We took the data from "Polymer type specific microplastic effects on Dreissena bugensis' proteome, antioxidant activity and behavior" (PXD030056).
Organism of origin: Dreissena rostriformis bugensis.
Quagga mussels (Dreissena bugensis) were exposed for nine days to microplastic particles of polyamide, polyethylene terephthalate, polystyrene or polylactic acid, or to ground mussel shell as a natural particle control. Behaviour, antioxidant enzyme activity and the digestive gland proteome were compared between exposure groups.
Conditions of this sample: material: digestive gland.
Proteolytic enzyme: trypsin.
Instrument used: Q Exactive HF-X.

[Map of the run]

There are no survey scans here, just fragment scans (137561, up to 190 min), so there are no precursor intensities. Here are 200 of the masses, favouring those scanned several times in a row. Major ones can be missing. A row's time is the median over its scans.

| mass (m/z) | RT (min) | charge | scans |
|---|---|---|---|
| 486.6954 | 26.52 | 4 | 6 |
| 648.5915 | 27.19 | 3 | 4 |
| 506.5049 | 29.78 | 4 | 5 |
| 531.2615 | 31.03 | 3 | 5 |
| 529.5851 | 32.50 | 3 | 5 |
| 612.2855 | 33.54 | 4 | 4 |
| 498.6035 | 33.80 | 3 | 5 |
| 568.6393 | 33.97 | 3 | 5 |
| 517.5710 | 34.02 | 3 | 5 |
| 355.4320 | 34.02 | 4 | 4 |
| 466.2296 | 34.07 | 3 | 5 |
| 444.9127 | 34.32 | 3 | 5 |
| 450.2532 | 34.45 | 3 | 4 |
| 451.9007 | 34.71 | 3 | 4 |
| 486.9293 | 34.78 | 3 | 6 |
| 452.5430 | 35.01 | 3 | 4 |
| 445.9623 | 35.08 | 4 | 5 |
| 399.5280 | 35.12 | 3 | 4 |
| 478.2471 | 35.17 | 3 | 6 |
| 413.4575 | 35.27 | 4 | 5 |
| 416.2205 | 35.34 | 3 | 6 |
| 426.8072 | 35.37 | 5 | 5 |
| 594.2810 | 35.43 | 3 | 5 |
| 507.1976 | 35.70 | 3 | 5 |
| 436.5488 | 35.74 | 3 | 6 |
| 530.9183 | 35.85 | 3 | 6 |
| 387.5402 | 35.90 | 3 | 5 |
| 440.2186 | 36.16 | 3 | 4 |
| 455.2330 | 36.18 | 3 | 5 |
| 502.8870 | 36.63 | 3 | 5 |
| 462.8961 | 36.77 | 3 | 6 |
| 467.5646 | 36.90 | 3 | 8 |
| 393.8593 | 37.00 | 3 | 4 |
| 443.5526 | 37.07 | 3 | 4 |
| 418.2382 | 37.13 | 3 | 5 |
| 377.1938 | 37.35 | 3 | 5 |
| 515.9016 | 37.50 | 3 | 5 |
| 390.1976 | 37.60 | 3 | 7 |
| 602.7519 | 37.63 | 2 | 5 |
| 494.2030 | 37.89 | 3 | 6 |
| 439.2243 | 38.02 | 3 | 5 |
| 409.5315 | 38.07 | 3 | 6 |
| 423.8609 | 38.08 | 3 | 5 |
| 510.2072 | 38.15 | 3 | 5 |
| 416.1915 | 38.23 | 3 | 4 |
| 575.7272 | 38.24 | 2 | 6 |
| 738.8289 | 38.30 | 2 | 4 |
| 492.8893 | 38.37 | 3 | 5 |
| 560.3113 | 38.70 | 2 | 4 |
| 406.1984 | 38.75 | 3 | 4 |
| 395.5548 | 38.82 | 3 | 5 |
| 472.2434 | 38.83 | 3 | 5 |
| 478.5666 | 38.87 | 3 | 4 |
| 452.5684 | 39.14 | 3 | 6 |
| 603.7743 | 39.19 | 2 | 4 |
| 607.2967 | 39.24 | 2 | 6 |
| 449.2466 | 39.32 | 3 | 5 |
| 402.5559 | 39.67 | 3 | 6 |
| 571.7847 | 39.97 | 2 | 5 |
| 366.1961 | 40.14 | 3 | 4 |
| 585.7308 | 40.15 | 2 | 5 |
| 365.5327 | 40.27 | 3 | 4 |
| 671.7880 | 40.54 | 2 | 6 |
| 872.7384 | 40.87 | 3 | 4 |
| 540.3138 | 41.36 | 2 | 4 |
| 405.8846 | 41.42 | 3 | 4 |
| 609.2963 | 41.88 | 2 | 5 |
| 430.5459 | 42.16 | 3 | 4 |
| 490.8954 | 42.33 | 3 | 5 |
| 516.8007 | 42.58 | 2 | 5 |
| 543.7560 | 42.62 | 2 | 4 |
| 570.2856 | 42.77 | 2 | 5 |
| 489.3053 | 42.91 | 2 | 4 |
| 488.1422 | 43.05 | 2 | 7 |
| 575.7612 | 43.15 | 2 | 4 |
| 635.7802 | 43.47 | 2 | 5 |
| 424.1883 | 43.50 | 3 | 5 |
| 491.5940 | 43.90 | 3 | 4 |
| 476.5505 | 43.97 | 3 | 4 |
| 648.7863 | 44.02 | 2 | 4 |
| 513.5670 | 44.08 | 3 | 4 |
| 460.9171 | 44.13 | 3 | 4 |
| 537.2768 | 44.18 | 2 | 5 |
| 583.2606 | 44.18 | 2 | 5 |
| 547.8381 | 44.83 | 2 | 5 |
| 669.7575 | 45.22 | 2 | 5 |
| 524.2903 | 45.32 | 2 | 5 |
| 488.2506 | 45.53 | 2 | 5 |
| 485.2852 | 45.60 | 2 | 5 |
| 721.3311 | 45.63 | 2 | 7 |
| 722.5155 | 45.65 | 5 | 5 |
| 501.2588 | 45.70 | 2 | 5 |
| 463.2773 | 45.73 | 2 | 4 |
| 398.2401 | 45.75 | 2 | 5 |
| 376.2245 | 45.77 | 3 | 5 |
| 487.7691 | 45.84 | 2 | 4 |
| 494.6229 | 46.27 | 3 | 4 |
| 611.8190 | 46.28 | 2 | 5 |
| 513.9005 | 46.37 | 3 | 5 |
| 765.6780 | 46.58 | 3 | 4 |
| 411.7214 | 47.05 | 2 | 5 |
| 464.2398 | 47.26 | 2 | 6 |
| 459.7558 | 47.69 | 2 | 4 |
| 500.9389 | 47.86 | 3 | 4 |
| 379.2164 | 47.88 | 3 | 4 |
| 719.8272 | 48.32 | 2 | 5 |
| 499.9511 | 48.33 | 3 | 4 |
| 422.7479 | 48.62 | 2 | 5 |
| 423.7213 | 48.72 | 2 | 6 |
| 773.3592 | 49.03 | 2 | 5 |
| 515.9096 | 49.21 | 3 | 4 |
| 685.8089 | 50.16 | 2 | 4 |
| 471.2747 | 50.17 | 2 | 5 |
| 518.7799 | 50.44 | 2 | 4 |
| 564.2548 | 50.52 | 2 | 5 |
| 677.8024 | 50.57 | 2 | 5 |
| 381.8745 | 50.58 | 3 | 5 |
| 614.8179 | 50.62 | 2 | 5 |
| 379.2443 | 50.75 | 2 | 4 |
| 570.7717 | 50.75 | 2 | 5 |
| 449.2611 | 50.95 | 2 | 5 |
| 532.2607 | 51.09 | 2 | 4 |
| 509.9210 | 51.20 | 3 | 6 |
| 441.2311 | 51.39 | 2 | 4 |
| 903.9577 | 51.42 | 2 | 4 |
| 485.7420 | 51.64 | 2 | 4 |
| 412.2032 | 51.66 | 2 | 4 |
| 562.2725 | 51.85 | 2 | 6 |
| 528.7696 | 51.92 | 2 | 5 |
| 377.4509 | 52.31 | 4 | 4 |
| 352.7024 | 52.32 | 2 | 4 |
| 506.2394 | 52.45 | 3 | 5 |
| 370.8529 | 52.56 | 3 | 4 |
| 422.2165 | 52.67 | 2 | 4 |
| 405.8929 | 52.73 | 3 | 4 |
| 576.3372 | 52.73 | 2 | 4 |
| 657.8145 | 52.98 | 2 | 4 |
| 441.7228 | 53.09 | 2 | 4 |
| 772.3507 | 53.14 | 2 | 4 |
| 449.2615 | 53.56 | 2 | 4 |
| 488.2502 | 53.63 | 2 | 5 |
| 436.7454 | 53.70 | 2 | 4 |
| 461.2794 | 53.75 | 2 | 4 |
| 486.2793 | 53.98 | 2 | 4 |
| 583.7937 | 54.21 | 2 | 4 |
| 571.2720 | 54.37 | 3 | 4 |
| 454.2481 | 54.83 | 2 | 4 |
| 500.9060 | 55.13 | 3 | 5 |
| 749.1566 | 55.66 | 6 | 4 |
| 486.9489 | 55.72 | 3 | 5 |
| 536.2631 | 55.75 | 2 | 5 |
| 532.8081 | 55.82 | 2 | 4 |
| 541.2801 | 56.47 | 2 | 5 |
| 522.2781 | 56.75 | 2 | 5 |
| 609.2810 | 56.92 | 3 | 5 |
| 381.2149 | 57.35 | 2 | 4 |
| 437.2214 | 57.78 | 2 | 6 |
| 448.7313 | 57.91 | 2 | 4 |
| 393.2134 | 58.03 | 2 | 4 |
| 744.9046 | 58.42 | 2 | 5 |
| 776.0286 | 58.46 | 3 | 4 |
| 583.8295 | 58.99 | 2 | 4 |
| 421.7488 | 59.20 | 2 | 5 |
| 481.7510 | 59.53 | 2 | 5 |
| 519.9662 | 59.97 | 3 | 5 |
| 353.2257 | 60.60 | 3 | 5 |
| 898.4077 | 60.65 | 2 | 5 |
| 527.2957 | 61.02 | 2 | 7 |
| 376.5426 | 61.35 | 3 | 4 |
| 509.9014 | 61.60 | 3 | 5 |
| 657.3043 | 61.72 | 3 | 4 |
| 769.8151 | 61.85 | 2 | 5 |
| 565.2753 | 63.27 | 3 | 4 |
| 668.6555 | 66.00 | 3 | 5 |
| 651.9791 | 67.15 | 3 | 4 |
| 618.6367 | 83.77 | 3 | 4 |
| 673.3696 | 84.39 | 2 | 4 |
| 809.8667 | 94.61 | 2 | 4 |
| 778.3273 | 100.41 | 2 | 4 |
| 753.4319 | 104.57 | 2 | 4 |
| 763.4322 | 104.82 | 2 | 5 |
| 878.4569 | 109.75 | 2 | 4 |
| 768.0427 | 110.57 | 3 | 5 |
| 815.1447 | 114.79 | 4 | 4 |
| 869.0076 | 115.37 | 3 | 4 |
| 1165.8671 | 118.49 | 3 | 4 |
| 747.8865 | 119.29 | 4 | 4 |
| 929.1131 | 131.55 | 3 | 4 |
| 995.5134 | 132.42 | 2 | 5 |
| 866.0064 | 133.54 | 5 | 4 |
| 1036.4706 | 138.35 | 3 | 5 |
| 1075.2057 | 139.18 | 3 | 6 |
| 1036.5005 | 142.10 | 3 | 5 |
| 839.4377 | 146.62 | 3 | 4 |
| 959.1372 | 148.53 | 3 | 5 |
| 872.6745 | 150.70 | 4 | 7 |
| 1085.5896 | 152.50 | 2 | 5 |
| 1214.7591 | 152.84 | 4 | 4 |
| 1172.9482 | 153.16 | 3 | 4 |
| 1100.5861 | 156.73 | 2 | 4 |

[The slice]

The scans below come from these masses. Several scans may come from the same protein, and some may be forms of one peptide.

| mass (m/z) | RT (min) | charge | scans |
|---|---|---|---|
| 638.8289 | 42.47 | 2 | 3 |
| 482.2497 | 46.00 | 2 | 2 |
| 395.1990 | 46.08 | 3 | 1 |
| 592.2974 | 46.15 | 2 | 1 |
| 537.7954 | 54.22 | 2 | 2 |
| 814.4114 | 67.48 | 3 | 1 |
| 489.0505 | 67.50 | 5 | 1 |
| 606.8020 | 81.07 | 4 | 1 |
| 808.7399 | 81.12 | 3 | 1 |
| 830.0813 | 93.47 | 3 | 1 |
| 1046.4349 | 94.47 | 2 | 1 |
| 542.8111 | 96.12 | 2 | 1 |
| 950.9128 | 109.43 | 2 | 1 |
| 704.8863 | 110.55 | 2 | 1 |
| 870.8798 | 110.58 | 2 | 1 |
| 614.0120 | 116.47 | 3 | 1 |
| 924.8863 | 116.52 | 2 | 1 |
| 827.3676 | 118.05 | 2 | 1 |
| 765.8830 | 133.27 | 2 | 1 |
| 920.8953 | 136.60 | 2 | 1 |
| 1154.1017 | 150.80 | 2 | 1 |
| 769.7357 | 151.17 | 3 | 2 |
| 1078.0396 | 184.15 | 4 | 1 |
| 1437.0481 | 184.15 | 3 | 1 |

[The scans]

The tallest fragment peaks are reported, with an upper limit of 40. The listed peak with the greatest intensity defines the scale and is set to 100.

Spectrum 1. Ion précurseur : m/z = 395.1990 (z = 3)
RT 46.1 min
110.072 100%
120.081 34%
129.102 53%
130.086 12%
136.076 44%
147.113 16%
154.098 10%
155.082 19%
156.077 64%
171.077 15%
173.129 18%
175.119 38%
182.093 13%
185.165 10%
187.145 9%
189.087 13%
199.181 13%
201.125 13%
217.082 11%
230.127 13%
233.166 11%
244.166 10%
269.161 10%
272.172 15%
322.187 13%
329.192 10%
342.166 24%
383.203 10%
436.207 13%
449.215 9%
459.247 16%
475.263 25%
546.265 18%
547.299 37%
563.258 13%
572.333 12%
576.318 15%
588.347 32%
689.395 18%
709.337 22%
Annotated peaks: 156.077 = y1 +H, 269.161 = y2 +L, 383.203 = y3 +N, 546.265 = y4 +Y, 342.166 = y5^2 +H, 436.207 = y7^2 +ST, 182.093 = b2-H2O, 449.215 = b8-H2O^2, 110.072 = Imm-H, 136.076 = Imm-Y
Candidates:
1. QAISTHYNLH, probability 0.99
Source protein: P-type domain-containing protein (DPMN_025947, A0A9D4LRZ4, Dreissena polymorpha)

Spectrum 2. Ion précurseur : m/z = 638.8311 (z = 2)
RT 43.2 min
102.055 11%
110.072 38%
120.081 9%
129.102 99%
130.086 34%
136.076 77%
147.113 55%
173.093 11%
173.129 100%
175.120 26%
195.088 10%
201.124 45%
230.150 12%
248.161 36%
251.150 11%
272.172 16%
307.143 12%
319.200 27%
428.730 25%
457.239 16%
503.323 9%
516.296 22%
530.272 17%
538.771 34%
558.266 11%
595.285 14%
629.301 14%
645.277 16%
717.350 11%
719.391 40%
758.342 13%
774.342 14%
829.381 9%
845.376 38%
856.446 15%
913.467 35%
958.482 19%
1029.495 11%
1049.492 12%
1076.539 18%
Annotated peaks: 147.113 = y1 +K, 248.161 = y2 +T, 319.200 = y3 +A, 503.323 = y5 +AI, 719.391 = y7 +SE, 856.446 = y8 +H, 428.730 = y8^2, 913.467 = y9 +G, 457.239 = y9^2, 1076.539 = y10 +Y, 538.771 = y10^2, 201.124 = b2 +SL, 558.266 = b5 +YGH, 774.342 = b7 +SE, 845.376 = b8 +A, 1029.495 = b10 +IA, 129.102 = y1-H2O, 130.086 = y1-NH3, 230.150 = y2-H2O, 173.129 = a2, 530.272 = a5, 173.093 = internal-AT, 195.088 = internal-GH, 102.055 = Imm-E, 110.072 = Imm-H, 136.076 = Imm-Y
Candidates:
1. SLYGHSEAIATK, probability 0.99
Source protein: P-type domain-containing protein (DPMN_025947, A0A9D4LRZ4, Dreissena polymorpha)

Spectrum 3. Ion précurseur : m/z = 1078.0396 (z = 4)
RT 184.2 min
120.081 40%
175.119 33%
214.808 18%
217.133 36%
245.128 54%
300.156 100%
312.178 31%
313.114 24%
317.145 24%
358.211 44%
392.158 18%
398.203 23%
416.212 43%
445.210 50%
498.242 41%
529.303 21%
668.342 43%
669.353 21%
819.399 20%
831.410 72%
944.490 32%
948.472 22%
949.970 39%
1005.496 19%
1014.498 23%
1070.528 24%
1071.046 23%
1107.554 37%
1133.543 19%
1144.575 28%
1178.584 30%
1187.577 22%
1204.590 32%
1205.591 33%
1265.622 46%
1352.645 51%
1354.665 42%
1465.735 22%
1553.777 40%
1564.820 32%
Annotated peaks: 175.119 = y1 +R, 312.178 = y2 +H, 498.242 = y4 +GE, 668.342 = y6 +GL, 831.410 = y7 +Y, 416.212 = y7^2, 944.490 = y8 +L, 1107.554 = y9 +Y, 1178.584 = y10 +A, 1265.622 = y11 +S, 1352.645 = y12 +S, 1465.735 = y13 +L, 949.970 = y17^2, 1014.498 = y18^2 +Q(+0.98), 1071.046 = y19^2 +L, 1144.575 = y20^2 +F, 1005.496 = y18-H2O^2, 300.156 = internal-LGE, 120.081 = Imm-F
Candidates:
1. STGTVIFSNANSAPLVFADQFLQ(+0.98)FGTQLSSAYLYGLGEHR with an M+1 precursor, probability 0.40
2. STGTVIFSNANSAPLVFADQFLQFGTQLSSAYLYGLGEHR with an M+2 precursor, probability 0.20
3. STGTVIFSNAN(+0.98)SAPLVFADQFLQFGTQLSSAYLYGLGEHR with an M+1 precursor, probability 0.10
4. STGTVIFSN(+0.98)ANSAPLVFADQFLQFGTQLSSAYLYGLGEHR with an M+1 precursor, probability 0.10
Source protein: P-type domain-containing protein (DPMN_025947, A0A9D4LRZ4, Dreissena polymorpha)

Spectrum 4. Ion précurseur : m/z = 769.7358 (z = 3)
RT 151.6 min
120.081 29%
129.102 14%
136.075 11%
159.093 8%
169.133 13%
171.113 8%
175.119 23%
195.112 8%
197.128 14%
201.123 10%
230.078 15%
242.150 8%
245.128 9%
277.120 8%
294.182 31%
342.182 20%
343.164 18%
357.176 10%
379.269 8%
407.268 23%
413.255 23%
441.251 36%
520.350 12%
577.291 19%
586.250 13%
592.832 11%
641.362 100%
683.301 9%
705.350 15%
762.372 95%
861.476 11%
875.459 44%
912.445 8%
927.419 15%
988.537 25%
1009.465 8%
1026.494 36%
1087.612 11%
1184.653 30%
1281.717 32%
Annotated peaks: 577.291 = y5, 705.350 = y6 +Q, 762.372 = y7 +G, 875.459 = y8 +L, 988.537 = y9 +I, 1087.612 = y10 +V, 1184.653 = y11 +P, 592.832 = y11^2, 1281.717 = y12 +P, 641.362 = y12^2, 861.476 = y16^2, 230.078 = b2 +ND, 343.164 = b3 +L, 586.250 = b5 +EN, 683.301 = b6 +P, 927.419 = b8 +PF, 1026.494 = b9 +V, 129.102 = y1-H2O, 1009.465 = b9-NH3, 169.133 = internal-VP-CO, 171.113 = internal-LG, 195.112 = internal-PP, 197.128 = internal-VP, 201.123 = internal-SL, 245.128 = internal-PF, 294.182 = internal-VPP, 342.182 = internal-PPF, 407.268 = internal-PPVI, 441.251 = internal-PPFV, 520.350 = internal-PPVIL, 120.081 = Imm-F
Candidates:
1. NDLENPPFVPPVILGQSLS(+27.99)DK, probability 0.45
2. NDLENPPFVPPVILGQS(+27.99)LSDK, probability 0.40
Source protein: P-type domain-containing protein (DPMN_025947, A0A9D4LRZ4, Dreissena polymorpha)

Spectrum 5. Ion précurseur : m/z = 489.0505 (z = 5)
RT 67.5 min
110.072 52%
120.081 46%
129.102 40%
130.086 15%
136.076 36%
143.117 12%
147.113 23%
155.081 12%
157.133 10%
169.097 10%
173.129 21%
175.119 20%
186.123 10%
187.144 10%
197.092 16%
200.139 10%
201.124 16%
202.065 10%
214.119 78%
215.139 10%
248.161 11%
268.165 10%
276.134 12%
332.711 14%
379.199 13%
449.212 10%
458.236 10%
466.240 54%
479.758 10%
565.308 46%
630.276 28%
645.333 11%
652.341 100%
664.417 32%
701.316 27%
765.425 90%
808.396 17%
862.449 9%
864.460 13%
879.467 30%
Annotated peaks: 147.113 = y1 +K, 248.161 = y2 +T, 129.102 = y1-H2O, 130.086 = y1-NH3, 449.212 = b8-H2O^2, 110.072 = Imm-H, 136.076 = Imm-Y
Candidates:
1. QAISTHYNLHSLYGHSEAIATK, probability 0.60
Source protein: P-type domain-containing protein (DPMN_025947, A0A9D4LRZ4, Dreissena polymorpha), if the peptide is right

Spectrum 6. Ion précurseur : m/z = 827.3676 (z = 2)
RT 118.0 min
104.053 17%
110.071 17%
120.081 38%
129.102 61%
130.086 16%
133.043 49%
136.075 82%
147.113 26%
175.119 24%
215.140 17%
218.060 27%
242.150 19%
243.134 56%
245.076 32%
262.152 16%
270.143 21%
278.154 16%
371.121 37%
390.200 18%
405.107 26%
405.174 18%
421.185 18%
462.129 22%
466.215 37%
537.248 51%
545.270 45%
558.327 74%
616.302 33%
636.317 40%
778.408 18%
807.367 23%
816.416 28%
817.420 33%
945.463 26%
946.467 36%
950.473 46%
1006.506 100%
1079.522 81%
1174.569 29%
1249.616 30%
Annotated peaks: 147.113 = y1 +K, 278.154 = y2 +M, 466.215 = y4 +GM, 537.248 = y5 +A, 636.317 = y6 +V, 950.473 = y9 +SNI, 1079.522 = y10 +E, 1249.616 = y12 +GI, 245.076 = b2 +DE, 405.107 = b3 +C(+57.02), 462.129 = b4 +G, 129.102 = y1-H2O, 130.086 = y1-NH3, 104.053 = Imm-M, 133.043 = Imm-C(cam)
Candidates:
1. DEC(+57.02)GIESNIVAGMMK, probability 0.99
Source protein: Cathepsin B-like cysteine proteinase (DPMN_021154, A0A9D4SAV5, Dreissena polymorpha)

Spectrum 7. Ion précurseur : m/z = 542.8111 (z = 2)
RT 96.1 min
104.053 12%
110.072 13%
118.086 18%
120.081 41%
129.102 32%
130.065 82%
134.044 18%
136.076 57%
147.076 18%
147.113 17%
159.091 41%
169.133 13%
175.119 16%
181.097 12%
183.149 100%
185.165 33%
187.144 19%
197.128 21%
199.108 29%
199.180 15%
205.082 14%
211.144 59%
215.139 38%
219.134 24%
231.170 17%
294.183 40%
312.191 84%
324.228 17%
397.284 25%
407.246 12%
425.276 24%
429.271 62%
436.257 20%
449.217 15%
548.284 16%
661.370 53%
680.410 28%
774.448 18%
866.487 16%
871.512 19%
Annotated peaks: 118.086 = y1 +V, 219.134 = y2 +T, 680.410 = b6, 866.487 = b7 +W, 436.257 = b4-NH3, 159.091 = Imm-W
Candidates:
1. KPININWTV, probability 0.65
Source protein: P-type domain-containing protein (DPMN_025947, A0A9D4LRZ4, Dreissena polymorpha), if the peptide is right

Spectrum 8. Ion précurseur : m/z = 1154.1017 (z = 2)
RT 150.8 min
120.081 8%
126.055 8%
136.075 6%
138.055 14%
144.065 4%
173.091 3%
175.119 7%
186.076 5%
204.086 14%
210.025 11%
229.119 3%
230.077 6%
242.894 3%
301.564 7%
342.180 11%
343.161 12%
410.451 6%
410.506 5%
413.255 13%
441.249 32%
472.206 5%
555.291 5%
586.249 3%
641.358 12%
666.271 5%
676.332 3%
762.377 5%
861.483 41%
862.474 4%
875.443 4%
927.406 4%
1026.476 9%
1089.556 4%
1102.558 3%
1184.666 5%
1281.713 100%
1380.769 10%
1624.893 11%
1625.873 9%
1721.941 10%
Annotated peaks: 762.377 = y7, 875.443 = y8 +L, 1184.666 = y11 +PVI, 1281.713 = y12 +P, 641.358 = y12^2, 1380.769 = y13 +V, 1624.893 = y15 +PF, 1721.941 = y16 +P, 861.483 = y16^2, 230.077 = b2 +ND, 343.161 = b3 +L, 472.206 = b4 +E, 586.249 = b5 +N, 927.406 = b8 +PPF, 1026.476 = b9 +V, 666.271 = b6-NH3, 229.119 = internal-DL, 342.180 = internal-PPF, 441.249 = internal-PPFV, 120.081 = Imm-F
Candidates:
1. NDLENPPFVPPVILGQS(+27.99)LSDK, probability 0.40
2. NDLENPPFVPPVILGQSLS(+27.99)DK, probability 0.40
Source protein: P-type domain-containing protein (DPMN_025947, A0A9D4LRZ4, Dreissena polymorpha)

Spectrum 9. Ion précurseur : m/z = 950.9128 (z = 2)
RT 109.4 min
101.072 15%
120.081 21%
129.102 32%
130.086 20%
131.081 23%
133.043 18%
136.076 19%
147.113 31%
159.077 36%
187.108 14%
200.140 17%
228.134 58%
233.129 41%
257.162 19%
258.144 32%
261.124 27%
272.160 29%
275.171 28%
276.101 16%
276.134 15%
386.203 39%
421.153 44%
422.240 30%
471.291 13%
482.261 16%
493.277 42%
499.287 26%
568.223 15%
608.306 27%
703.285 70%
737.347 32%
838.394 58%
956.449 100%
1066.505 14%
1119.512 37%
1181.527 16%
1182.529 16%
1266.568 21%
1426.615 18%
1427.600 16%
Annotated peaks: 147.113 = y1 +K, 956.449 = y8, 1119.512 = y9 +Y, 1266.568 = y10 +F, 1426.615 = y11 +C(+57.02), 129.102 = y1-H2O, 130.086 = y1-NH3, 187.108 = a2, 421.153 = internal-PYC(+57.02), 568.223 = internal-PYC(+57.02)F, 101.072 = Imm-Q, 120.081 = Imm-F, 133.043 = Imm-C(cam), 136.076 = Imm-Y
Candidates:
1. DVPYC(+57.02)FYPSNYQGYK, probability 0.90
Source protein: P-type domain-containing protein (DPMN_025947, A0A9D4LRZ4, Dreissena polymorpha)

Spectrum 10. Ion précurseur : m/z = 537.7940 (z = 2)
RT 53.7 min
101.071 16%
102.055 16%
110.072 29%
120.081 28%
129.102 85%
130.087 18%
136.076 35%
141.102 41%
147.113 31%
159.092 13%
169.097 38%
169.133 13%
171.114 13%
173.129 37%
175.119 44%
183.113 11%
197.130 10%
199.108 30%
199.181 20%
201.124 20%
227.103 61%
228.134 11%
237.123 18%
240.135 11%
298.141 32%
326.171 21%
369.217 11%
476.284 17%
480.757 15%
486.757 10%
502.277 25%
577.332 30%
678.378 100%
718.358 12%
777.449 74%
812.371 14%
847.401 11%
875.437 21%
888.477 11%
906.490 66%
Annotated peaks: 175.119 = y1 +R, 476.284 = y4 +TLS, 577.332 = y5 +T, 678.378 = y6 +T, 777.449 = y7 +V, 906.490 = y8 +E, 502.277 = y9^2 +P, 169.097 = b2 +AP, 298.141 = b3 +E, 888.477 = y8-H2O, 141.102 = a2, 173.129 = internal-VT-CO, 183.113 = internal-VT-H2O, 199.108 = internal-PE-CO, 201.124 = internal-VT, 227.103 = internal-PE, 326.171 = internal-PEV, 102.055 = Imm-E
Candidates:
1. APEVTTTLSR, probability 0.99
Source protein: P-type domain-containing protein (DPMN_025947, A0A9D4LRZ4, Dreissena polymorpha)

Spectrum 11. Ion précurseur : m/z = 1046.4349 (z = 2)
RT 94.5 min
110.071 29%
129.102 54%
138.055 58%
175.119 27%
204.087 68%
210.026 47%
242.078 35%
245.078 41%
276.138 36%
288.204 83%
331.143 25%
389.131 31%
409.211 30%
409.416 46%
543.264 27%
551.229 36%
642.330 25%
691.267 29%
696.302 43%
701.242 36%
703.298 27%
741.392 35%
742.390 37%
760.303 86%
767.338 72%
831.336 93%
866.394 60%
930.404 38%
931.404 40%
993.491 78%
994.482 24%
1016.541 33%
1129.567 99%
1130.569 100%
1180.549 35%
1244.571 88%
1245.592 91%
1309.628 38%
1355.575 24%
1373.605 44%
Annotated peaks: 409.211 = y3 +KFD, 760.303 = y6 +GM(+15.99)M(+15.99), 831.336 = y7 +A, 930.404 = y8 +V, 1244.571 = y11 +SNI, 1373.605 = y12 +E, 389.131 = b4, 696.302 = y6-CH4SO, 767.338 = y7-CH4SO, 1355.575 = y12-H2O, 242.078 = b3-H2O, 331.143 = internal-C(+57.02)GI, 931.404 = y8+i
Candidates:
1. GSDEC(+57.02)GIESNIVAGM(+15.99)M(+15.99)KFD, probability 0.90
Source protein: Cathepsin B-like cysteine proteinase (DPMN_021154, A0A9D4SAV5, Dreissena polymorpha)

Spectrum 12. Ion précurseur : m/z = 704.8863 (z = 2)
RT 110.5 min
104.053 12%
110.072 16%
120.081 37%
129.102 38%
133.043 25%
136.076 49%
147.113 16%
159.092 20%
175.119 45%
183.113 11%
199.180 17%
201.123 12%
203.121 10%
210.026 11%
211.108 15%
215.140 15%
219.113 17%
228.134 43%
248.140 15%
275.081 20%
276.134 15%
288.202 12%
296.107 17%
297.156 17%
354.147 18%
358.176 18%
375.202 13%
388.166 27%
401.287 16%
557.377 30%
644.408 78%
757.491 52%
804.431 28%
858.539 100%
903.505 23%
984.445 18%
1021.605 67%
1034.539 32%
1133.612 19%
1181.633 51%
Annotated peaks: 175.119 = y1 +R, 288.202 = y2 +L, 401.287 = y3 +L, 557.377 = y5 +GV, 644.408 = y6 +S, 757.491 = y7 +L, 858.539 = y8 +T, 1021.605 = y9 +Y, 1181.633 = y10 +C(+57.02), 228.134 = b2 +IN, 388.166 = b3 +C(+57.02), 211.108 = b2-NH3, 183.113 = internal-LS-H2O, 201.123 = internal-LS, 215.140 = internal-TL, 275.081 = internal-NC(+57.02), 133.043 = Imm-C(cam), 136.076 = Imm-Y
Candidates:
1. INC(+57.02)YTLSGVLLR, probability 0.99
Source protein: Uncharacterized protein (DPMN_114988, A0A9D4KKG9, Dreissena polymorpha)

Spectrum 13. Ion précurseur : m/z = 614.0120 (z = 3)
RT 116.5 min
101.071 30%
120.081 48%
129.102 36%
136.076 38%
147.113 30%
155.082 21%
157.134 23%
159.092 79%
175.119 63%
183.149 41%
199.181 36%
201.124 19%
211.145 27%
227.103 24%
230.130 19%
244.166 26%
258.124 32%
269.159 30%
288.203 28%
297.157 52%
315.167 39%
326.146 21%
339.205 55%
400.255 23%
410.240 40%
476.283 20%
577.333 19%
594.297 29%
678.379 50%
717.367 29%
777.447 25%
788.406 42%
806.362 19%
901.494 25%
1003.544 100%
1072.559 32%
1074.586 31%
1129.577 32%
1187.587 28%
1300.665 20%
Relative to scan 10, this peptide measures about 765.44 Da heavier. Recurring here: scan 10's y1, y4, y5, y6 and y7.
Annotated peaks: 175.119 = y1 +R, 476.283 = y4 +TLS, 577.333 = y5 +T, 678.379 = y6 +T, 777.447 = y7 +V, 1003.544 = y9 +PE, 1074.586 = y10 +A, 315.167 = b4, 230.130 = y4-NH3^2, 297.157 = b4-H2O, 410.240 = b5-H2O, 339.205 = internal-PLQ, 101.071 = Imm-Q
Candidates:
1. GGSIIPLQAPEVTTTLSR, probability 0.90
Source protein: P-type domain-containing protein (DPMN_025947, A0A9D4LRZ4, Dreissena polymorpha)

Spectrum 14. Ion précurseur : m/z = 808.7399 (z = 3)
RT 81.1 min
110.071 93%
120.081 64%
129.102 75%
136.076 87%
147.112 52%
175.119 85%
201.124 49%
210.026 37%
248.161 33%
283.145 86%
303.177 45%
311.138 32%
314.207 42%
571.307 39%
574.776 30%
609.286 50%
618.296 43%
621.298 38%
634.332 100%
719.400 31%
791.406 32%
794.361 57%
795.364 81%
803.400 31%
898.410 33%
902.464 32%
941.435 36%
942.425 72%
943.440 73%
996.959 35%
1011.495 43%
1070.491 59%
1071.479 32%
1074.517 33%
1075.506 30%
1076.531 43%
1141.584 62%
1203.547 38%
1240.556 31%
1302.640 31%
Compared with scan 2, this peptide measures about 1147.55 Da heavier. The peaks in common include scan 2's y1, y2, y7 and y10.
Annotated peaks: 147.112 = y1 +K, 248.161 = y2 +T, 719.400 = y7, 1076.531 = y10 +YGH, 902.464 = y16^2, 621.298 = b6, 898.410 = b8 +YN, 1011.495 = b9 +L, 574.776 = b10^2 +H, 618.296 = b11^2 +S, 996.959 = b18^2, 129.102 = y1-H2O, 609.286 = b11-H2O^2, 110.071 = Imm-H, 136.076 = Imm-Y
Candidates:
1. (-17.03)-QAISTHYNLHSLYGHSEAIATK, probability 0.90
Source protein: P-type domain-containing protein (DPMN_025947, A0A9D4LRZ4, Dreissena polymorpha)

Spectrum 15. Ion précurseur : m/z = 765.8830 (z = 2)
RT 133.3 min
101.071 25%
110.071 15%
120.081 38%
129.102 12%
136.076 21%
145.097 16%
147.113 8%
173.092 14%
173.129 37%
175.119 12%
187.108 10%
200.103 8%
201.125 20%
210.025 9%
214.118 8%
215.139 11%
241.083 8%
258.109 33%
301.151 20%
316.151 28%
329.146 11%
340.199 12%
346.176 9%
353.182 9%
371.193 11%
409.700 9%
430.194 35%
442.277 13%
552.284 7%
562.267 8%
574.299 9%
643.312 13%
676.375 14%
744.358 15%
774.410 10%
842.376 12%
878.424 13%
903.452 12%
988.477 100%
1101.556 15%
Annotated peaks: 147.113 = y1 +K, 643.312 = y5, 744.358 = y6 +T, 988.477 = y8 +PF, 1101.556 = y9 +I, 173.092 = b2 +TA, 301.151 = b3 +Q, 430.194 = b4 +E, 129.102 = y1-H2O, 145.097 = a2, 329.146 = internal-AQE, 346.176 = internal-PFT, 353.182 = internal-QEI-H2O, 371.193 = internal-QEI, 101.071 = Imm-Q, 120.081 = Imm-F
Candidates:
1. TAQEIPFTSFFDK, probability 0.90
Source protein: Speckle targeted PIP5K1A-regulated poly(A) polymerase (DPMN_106336, A0A9D4K4Y5, Dreissena polymorpha)

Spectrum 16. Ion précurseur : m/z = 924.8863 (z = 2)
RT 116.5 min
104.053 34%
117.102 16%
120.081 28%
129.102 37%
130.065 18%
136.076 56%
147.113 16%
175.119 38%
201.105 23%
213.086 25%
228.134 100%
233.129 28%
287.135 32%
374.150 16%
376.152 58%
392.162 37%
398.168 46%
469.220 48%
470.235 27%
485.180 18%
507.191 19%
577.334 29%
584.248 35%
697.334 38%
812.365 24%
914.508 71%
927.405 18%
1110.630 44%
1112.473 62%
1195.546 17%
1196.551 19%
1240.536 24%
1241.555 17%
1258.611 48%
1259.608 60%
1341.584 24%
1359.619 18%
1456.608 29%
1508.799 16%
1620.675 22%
Annotated peaks: 175.119 = y1 +R, 469.220 = y3 +YM, 584.248 = y4 +D, 697.334 = y5 +I, 812.365 = y6 +D, 1112.473 = y8 +WN, 1240.536 = y9 +Q, 1341.584 = y10 +T, 1456.608 = y11 +D, 392.162 = b3 +MPY, 507.191 = b4 +D, 374.150 = b3-H2O, 201.105 = a2, 376.152 = internal-PYD, 104.053 = Imm-M, 136.076 = Imm-Y
Candidates:
1. MPYDTQWNDIDYMR with an M+1 precursor, probability 0.99
Source protein: P-type domain-containing protein (DPMN_025947, A0A9D4LRZ4, Dreissena polymorpha)

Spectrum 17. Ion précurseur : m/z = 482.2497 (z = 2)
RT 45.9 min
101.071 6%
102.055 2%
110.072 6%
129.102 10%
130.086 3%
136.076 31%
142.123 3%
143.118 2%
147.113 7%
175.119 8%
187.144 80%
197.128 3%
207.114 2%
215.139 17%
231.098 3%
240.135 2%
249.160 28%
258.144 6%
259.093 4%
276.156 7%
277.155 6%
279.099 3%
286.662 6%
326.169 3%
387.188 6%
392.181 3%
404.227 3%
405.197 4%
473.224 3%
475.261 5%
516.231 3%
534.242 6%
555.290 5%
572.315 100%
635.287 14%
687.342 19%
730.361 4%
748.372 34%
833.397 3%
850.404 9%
Annotated peaks: 175.119 = y1 +R, 404.227 = y3 +TQ, 475.261 = y4 +A, 572.315 = y5 +P, 286.662 = y5^2, 687.342 = y6 +D, 850.404 = y7 +Y, 277.155 = b2 +IY, 392.181 = b3 +D, 555.290 = y5-NH3, 249.160 = a2, 279.099 = internal-YD, 101.071 = Imm-Q, 136.076 = Imm-Y
Candidates:
1. IYDPATQR, probability 0.99
Source protein: P-type domain-containing protein (DPMN_025947, A0A9D4LRZ4, Dreissena polymorpha)

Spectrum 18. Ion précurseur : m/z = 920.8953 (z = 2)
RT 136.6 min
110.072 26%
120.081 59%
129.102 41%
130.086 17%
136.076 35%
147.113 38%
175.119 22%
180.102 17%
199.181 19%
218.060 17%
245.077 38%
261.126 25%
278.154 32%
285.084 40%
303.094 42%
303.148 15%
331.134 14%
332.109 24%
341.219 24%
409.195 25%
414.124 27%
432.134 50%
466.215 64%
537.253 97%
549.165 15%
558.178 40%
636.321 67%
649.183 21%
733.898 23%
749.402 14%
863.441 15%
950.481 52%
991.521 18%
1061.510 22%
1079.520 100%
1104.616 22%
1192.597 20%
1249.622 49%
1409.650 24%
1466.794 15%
Against scan 6, this peptide measures about 187.06 Da heavier. Shared peaks include that scan's y1, y2, y4, y5, y6, y9, y10 and y12. Moved by the same mass: scan 6's b2 to 432.134 (b4 here), b4 to 649.183 (b6 here).
Annotated peaks: 147.113 = y1 +K, 278.154 = y2 +M, 409.195 = y3 +M, 466.215 = y4 +G, 537.253 = y5 +A, 636.321 = y6 +V, 749.402 = y7 +I, 863.441 = y8 +N, 950.481 = y9 +S, 1079.520 = y10 +E, 1192.597 = y11 +I, 1249.622 = y12 +G, 1409.650 = y13 +C(+57.02), 303.094 = b3 +(+43.01)-GSD, 432.134 = b4 +E, 649.183 = b6 +C(+57.02)G, 129.102 = y1-H2O, 130.086 = y1-NH3, 261.126 = y2-NH3, 1061.510 = y10-H2O, 285.084 = b3-H2O, 414.124 = b4-H2O, 218.060 = internal-C(+57.02)G, 245.077 = internal-DE, 332.109 = internal-SDE, 341.219 = internal-IVAG
Candidates:
1. (+43.01)-GSDEC(+57.02)GIESNIVAGMMK, probability 0.85
Source protein: Cathepsin B-like cysteine proteinase (DPMN_021154, A0A9D4SAV5, Dreissena polymorpha)

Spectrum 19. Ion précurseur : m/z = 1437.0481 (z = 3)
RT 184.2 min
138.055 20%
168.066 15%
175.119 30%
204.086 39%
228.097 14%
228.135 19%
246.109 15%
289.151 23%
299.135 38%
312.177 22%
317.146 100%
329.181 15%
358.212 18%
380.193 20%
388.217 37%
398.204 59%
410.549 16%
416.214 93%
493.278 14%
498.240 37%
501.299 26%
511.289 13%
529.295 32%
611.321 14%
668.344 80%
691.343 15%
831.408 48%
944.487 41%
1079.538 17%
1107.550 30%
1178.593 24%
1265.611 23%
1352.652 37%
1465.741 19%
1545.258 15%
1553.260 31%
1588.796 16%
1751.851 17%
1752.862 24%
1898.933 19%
Annotated peaks: 175.119 = y1 +R, 312.177 = y2 +H, 498.240 = y4 +GE, 611.321 = y5 +L, 668.344 = y6 +G, 831.408 = y7 +Y, 416.214 = y7^2, 944.487 = y8 +L, 1107.550 = y9 +Y, 1178.593 = y10 +A, 1265.611 = y11 +S, 1352.652 = y12 +S, 1465.741 = y13 +L, 1751.851 = y16 +GTQ, 1898.933 = y17 +F, 246.109 = b3 +STG, 228.097 = b3-H2O, 228.135 = internal-GLG, 329.181 = internal-QLS, 1752.862 = y16+i
Candidates:
1. STGTVIFSNAN(+0.98)SAPLVFADQFLQFGTQLSSAYLYGLGEHR with an M+1 precursor, probability 0.25
2. STGTVIFSN(+0.98)ANSAPLVFADQFLQFGTQLSSAYLYGLGEHR with an M+1 precursor, probability 0.25
3. STGTVIFSNANSAPLVFADQFLQFGTQLSSAYLYGLGEHR with an M+2 precursor, probability 0.20
4. STGTVIFSNANSAPLVFADQ(+0.98)FLQFGTQLSSAYLYGLGEHR with an M+1 precursor, probability 0.05
Source protein: P-type domain-containing protein (DPMN_025947, A0A9D4LRZ4, Dreissena polymorpha)

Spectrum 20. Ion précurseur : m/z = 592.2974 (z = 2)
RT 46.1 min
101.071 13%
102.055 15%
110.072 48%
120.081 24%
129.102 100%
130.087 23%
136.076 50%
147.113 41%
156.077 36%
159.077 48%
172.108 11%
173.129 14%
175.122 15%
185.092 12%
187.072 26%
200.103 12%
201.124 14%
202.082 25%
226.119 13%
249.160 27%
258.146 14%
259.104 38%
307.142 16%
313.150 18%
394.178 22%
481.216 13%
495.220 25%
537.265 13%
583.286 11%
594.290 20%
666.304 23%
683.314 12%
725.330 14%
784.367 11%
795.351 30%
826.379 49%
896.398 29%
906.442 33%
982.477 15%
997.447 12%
Annotated peaks: 156.077 = y1 +H, 683.314 = y5, 784.367 = y6 +T, 200.103 = b2 +QA, 666.304 = y5-NH3, 101.071 = a1, 172.108 = a2, 583.286 = prec-H2O^2, 110.072 = Imm-H, 136.076 = Imm-Y
Candidates:
1. QAISTHYNLH, probability 0.55
Source protein: P-type domain-containing protein (DPMN_025947, A0A9D4LRZ4, Dreissena polymorpha), if the peptide is right

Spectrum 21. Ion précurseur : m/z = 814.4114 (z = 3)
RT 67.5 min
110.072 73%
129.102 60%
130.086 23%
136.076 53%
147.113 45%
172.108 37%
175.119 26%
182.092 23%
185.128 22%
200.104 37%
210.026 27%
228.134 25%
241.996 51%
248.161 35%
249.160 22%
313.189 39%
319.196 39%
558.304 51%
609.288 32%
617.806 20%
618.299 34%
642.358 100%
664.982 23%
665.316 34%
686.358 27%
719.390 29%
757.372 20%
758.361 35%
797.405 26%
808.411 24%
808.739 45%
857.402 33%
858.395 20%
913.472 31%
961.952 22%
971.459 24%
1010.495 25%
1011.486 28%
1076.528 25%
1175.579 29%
Against scan 14, the neutral mass is about 17.01 Da heavier. Recurring here: that scan's y1, y2, y7 and y10.
Annotated peaks: 147.113 = y1 +K, 248.161 = y2 +T, 319.196 = y3 +A, 719.390 = y7, 913.472 = y9 +GH, 1076.528 = y10 +Y, 200.104 = b2 +QA, 313.189 = b3 +I, 129.102 = y1-H2O, 130.086 = y1-NH3, 182.092 = b2-H2O, 1010.495 = b9-H2O, 1011.486 = b9-NH3, 617.806 = b11-H2O^2, 618.299 = b11-NH3^2, 172.108 = a2, 808.411 = prec-H2O^3, 808.739 = prec-NH3^3, 185.128 = internal-AI, 228.134 = internal-NL, 110.072 = Imm-H, 136.076 = Imm-Y
Candidates:
1. QAISTHYNLHSLYGHSEAIATK, probability 0.90
Source protein: P-type domain-containing protein (DPMN_025947, A0A9D4LRZ4, Dreissena polymorpha)

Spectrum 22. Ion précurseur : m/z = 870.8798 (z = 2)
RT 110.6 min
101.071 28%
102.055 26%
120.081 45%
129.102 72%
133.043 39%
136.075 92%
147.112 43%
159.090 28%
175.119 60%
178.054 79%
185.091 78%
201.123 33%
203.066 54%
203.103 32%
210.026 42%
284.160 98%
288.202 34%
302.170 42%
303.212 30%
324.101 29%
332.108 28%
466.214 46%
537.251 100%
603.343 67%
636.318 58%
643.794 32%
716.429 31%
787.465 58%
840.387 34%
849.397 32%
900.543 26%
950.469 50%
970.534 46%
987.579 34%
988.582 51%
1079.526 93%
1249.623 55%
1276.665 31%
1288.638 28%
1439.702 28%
Compared with scan 6, this peptide measures about 87.02 Da heavier. Shared peaks include scan 6's y1, y4, y5, y6, y9, y10 and y12. Shifted by that mass: that scan's b2 to 332.108 (b3 here).
Annotated peaks: 147.112 = y1 +K, 466.214 = y4 +GMM, 537.251 = y5 +A, 636.318 = y6 +V, 950.469 = y9 +SNI, 1079.526 = y10 +E, 1249.623 = y12 +GI, 203.066 = b2 +SD, 332.108 = b3 +E, 129.102 = y1-H2O, 102.055 = Imm-E, 133.043 = Imm-C(cam)
Candidates:
1. SDEC(+57.02)GIESNIVAGMMK, probability 0.99
Source protein: Cathepsin B-like cysteine proteinase (DPMN_021154, A0A9D4SAV5, Dreissena polymorpha)

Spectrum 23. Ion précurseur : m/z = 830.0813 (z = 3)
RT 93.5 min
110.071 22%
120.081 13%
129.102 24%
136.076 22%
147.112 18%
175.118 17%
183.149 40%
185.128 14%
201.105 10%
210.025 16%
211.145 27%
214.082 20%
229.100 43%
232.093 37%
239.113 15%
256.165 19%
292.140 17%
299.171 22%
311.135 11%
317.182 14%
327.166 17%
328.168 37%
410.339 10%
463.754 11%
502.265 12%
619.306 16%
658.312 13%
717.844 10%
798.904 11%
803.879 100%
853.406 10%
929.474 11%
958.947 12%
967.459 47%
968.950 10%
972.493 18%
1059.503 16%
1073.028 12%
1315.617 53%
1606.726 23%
Annotated peaks: no assignments
Candidates: no reliable match

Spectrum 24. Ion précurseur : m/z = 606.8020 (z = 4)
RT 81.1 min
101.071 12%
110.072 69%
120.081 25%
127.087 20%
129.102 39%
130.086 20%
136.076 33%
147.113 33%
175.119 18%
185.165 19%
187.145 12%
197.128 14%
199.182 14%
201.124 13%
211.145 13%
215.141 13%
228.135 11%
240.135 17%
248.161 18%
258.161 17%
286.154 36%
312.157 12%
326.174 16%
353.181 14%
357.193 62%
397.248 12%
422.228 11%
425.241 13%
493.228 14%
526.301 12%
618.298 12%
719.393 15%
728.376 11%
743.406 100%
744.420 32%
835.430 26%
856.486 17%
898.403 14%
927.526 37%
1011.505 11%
Same neutral mass as scan 14, at another charge and at about the same time. The peaks in common include that scan's b8, b9, b11^2, y1, y2 and y7.
Annotated peaks: 147.113 = y1 +K, 248.161 = y2 +T, 719.393 = y7, 286.154 = y8^3 +H, 898.403 = b8, 1011.505 = b9 +L, 618.298 = b11^2 +HS, 129.102 = y1-H2O, 130.086 = y1-NH3, 101.071 = Imm-Q, 110.072 = Imm-H, 136.076 = Imm-Y
Candidates:
1. (-17.03)-QAISTHYNLHSLYGHSEAIATK, probability 0.90
Source protein: P-type domain-containing protein (DPMN_025947, A0A9D4LRZ4, Dreissena polymorpha)

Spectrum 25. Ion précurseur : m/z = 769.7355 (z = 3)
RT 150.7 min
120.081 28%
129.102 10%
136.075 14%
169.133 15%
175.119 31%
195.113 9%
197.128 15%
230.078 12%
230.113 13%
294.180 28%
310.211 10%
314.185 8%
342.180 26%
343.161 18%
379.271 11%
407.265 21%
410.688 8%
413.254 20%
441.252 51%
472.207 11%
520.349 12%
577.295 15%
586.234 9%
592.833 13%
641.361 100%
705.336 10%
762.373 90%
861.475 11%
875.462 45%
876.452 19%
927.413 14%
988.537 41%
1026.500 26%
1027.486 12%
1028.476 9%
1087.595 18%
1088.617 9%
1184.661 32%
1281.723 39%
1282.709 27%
Annotated peaks: 577.295 = y5, 705.336 = y6 +Q, 762.373 = y7 +G, 875.462 = y8 +L, 988.537 = y9 +I, 1087.595 = y10 +V, 1184.661 = y11 +P, 592.833 = y11^2, 1281.723 = y12 +P, 641.361 = y12^2, 861.475 = y16^2, 230.078 = b2 +ND, 343.161 = b3 +L, 472.207 = b4 +E, 927.413 = b8, 1026.500 = b9 +V, 129.102 = y1-H2O, 169.133 = internal-VP-CO, 195.113 = internal-PP, 197.128 = internal-VP, 407.265 = internal-PPVI, 441.252 = internal-PPFV, 520.349 = internal-PPVIL, 120.081 = Imm-F
Candidates:
1. NDLENPPFVPPVILGQSLS(+27.99)DK, probability 0.45
2. NDLENPPFVPPVILGQS(+27.99)LSDK, probability 0.40
Source protein: P-type domain-containing protein (DPMN_025947, A0A9D4LRZ4, Dreissena polymorpha)

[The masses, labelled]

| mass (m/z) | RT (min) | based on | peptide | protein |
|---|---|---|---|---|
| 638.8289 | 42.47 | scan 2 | SLYGHSEAIATK | P-type domain-containing protein (A0A9D4LRZ4) |
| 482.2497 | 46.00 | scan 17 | IYDPATQR | P-type domain-containing protein (A0A9D4LRZ4) |
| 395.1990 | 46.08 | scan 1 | QAISTHYNLH | P-type domain-containing protein (A0A9D4LRZ4) |
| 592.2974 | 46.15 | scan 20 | QAISTHYNLH (uncertain) | P-type domain-containing protein (A0A9D4LRZ4), if the peptide is right |
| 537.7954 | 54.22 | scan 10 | APEVTTTLSR | P-type domain-containing protein (A0A9D4LRZ4) |
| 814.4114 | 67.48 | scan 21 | QAISTHYNLHSLYGHSEAIATK | P-type domain-containing protein (A0A9D4LRZ4) |
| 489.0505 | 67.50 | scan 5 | QAISTHYNLHSLYGHSEAIATK (uncertain) | P-type domain-containing protein (A0A9D4LRZ4), if the peptide is right |
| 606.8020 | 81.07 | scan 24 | (-17.03)-QAISTHYNLHSLYGHSEAIATK | P-type domain-containing protein (A0A9D4LRZ4) |
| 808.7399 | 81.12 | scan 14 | (-17.03)-QAISTHYNLHSLYGHSEAIATK | P-type domain-containing protein (A0A9D4LRZ4) |
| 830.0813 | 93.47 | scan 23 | not assigned | - |
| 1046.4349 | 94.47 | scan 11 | GSDEC(+57.02)GIESNIVAGM(+15.99)M(+15.99)KFD | Cathepsin B-like cysteine proteinase (A0A9D4SAV5) |
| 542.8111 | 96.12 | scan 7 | KPININWTV (uncertain) | P-type domain-containing protein (A0A9D4LRZ4), if the peptide is right |
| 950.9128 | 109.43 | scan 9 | DVPYC(+57.02)FYPSNYQGYK | P-type domain-containing protein (A0A9D4LRZ4) |
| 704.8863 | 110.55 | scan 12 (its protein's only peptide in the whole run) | INC(+57.02)YTLSGVLLR | Uncharacterized protein (A0A9D4KKG9) (rests on one peptide) |
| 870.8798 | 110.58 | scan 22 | SDEC(+57.02)GIESNIVAGMMK | Cathepsin B-like cysteine proteinase (A0A9D4SAV5) |
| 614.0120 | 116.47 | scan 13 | GGSIIPLQAPEVTTTLSR | P-type domain-containing protein (A0A9D4LRZ4) |
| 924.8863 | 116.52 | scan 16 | MPYDTQWNDIDYMR with an M+1 precursor | P-type domain-containing protein (A0A9D4LRZ4) |
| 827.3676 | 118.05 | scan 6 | DEC(+57.02)GIESNIVAGMMK | Cathepsin B-like cysteine proteinase (A0A9D4SAV5) |
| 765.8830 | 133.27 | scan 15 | TAQEIPFTSFFDK | Speckle targeted PIP5K1A-regulated poly(A) polymerase (A0A9D4K4Y5) |
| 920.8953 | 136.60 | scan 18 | (+43.01)-GSDEC(+57.02)GIESNIVAGMMK | Cathepsin B-like cysteine proteinase (A0A9D4SAV5) |
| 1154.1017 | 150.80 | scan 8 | NDLENPPFVPPVILGQS(+27.99)LSDK (site uncertain) | P-type domain-containing protein (A0A9D4LRZ4) |
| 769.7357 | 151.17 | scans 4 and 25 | NDLENPPFVPPVILGQSLS(+27.99)DK (site uncertain) | P-type domain-containing protein (A0A9D4LRZ4) |
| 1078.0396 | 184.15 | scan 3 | STGTVIFSNANSAPLVFADQFLQ(+0.98)FGTQLSSAYLYGLGEHR with an M+1 precursor (uncertain) | P-type domain-containing protein (A0A9D4LRZ4) |
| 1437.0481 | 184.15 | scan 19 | STGTVIFSNAN(+0.98)SAPLVFADQFLQFGTQLSSAYLYGLGEHR with an M+1 precursor (uncertain) | P-type domain-containing protein (A0A9D4LRZ4) |

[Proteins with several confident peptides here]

- Scans 1, 2, 3, 4, 8, 9, 10, 13, 14, 16, 17, 19, 21, 24 and 25: 10 peptides of P-type domain-containing protein (DPMN_025947, A0A9D4LRZ4, Dreissena polymorpha). These scans cover residues 134-148, 194-201, 238-277, 409-422, 551-571, 579-600 and 821-838 of its 954 residues. Scans 5, 7 and 20 may belong here too.
- Scans 6, 11, 18 and 22: 4 peptides of Cathepsin B-like cysteine proteinase (DPMN_021154, A0A9D4SAV5, Dreissena polymorpha). These scans cover residues 318-336 of its 336 residues.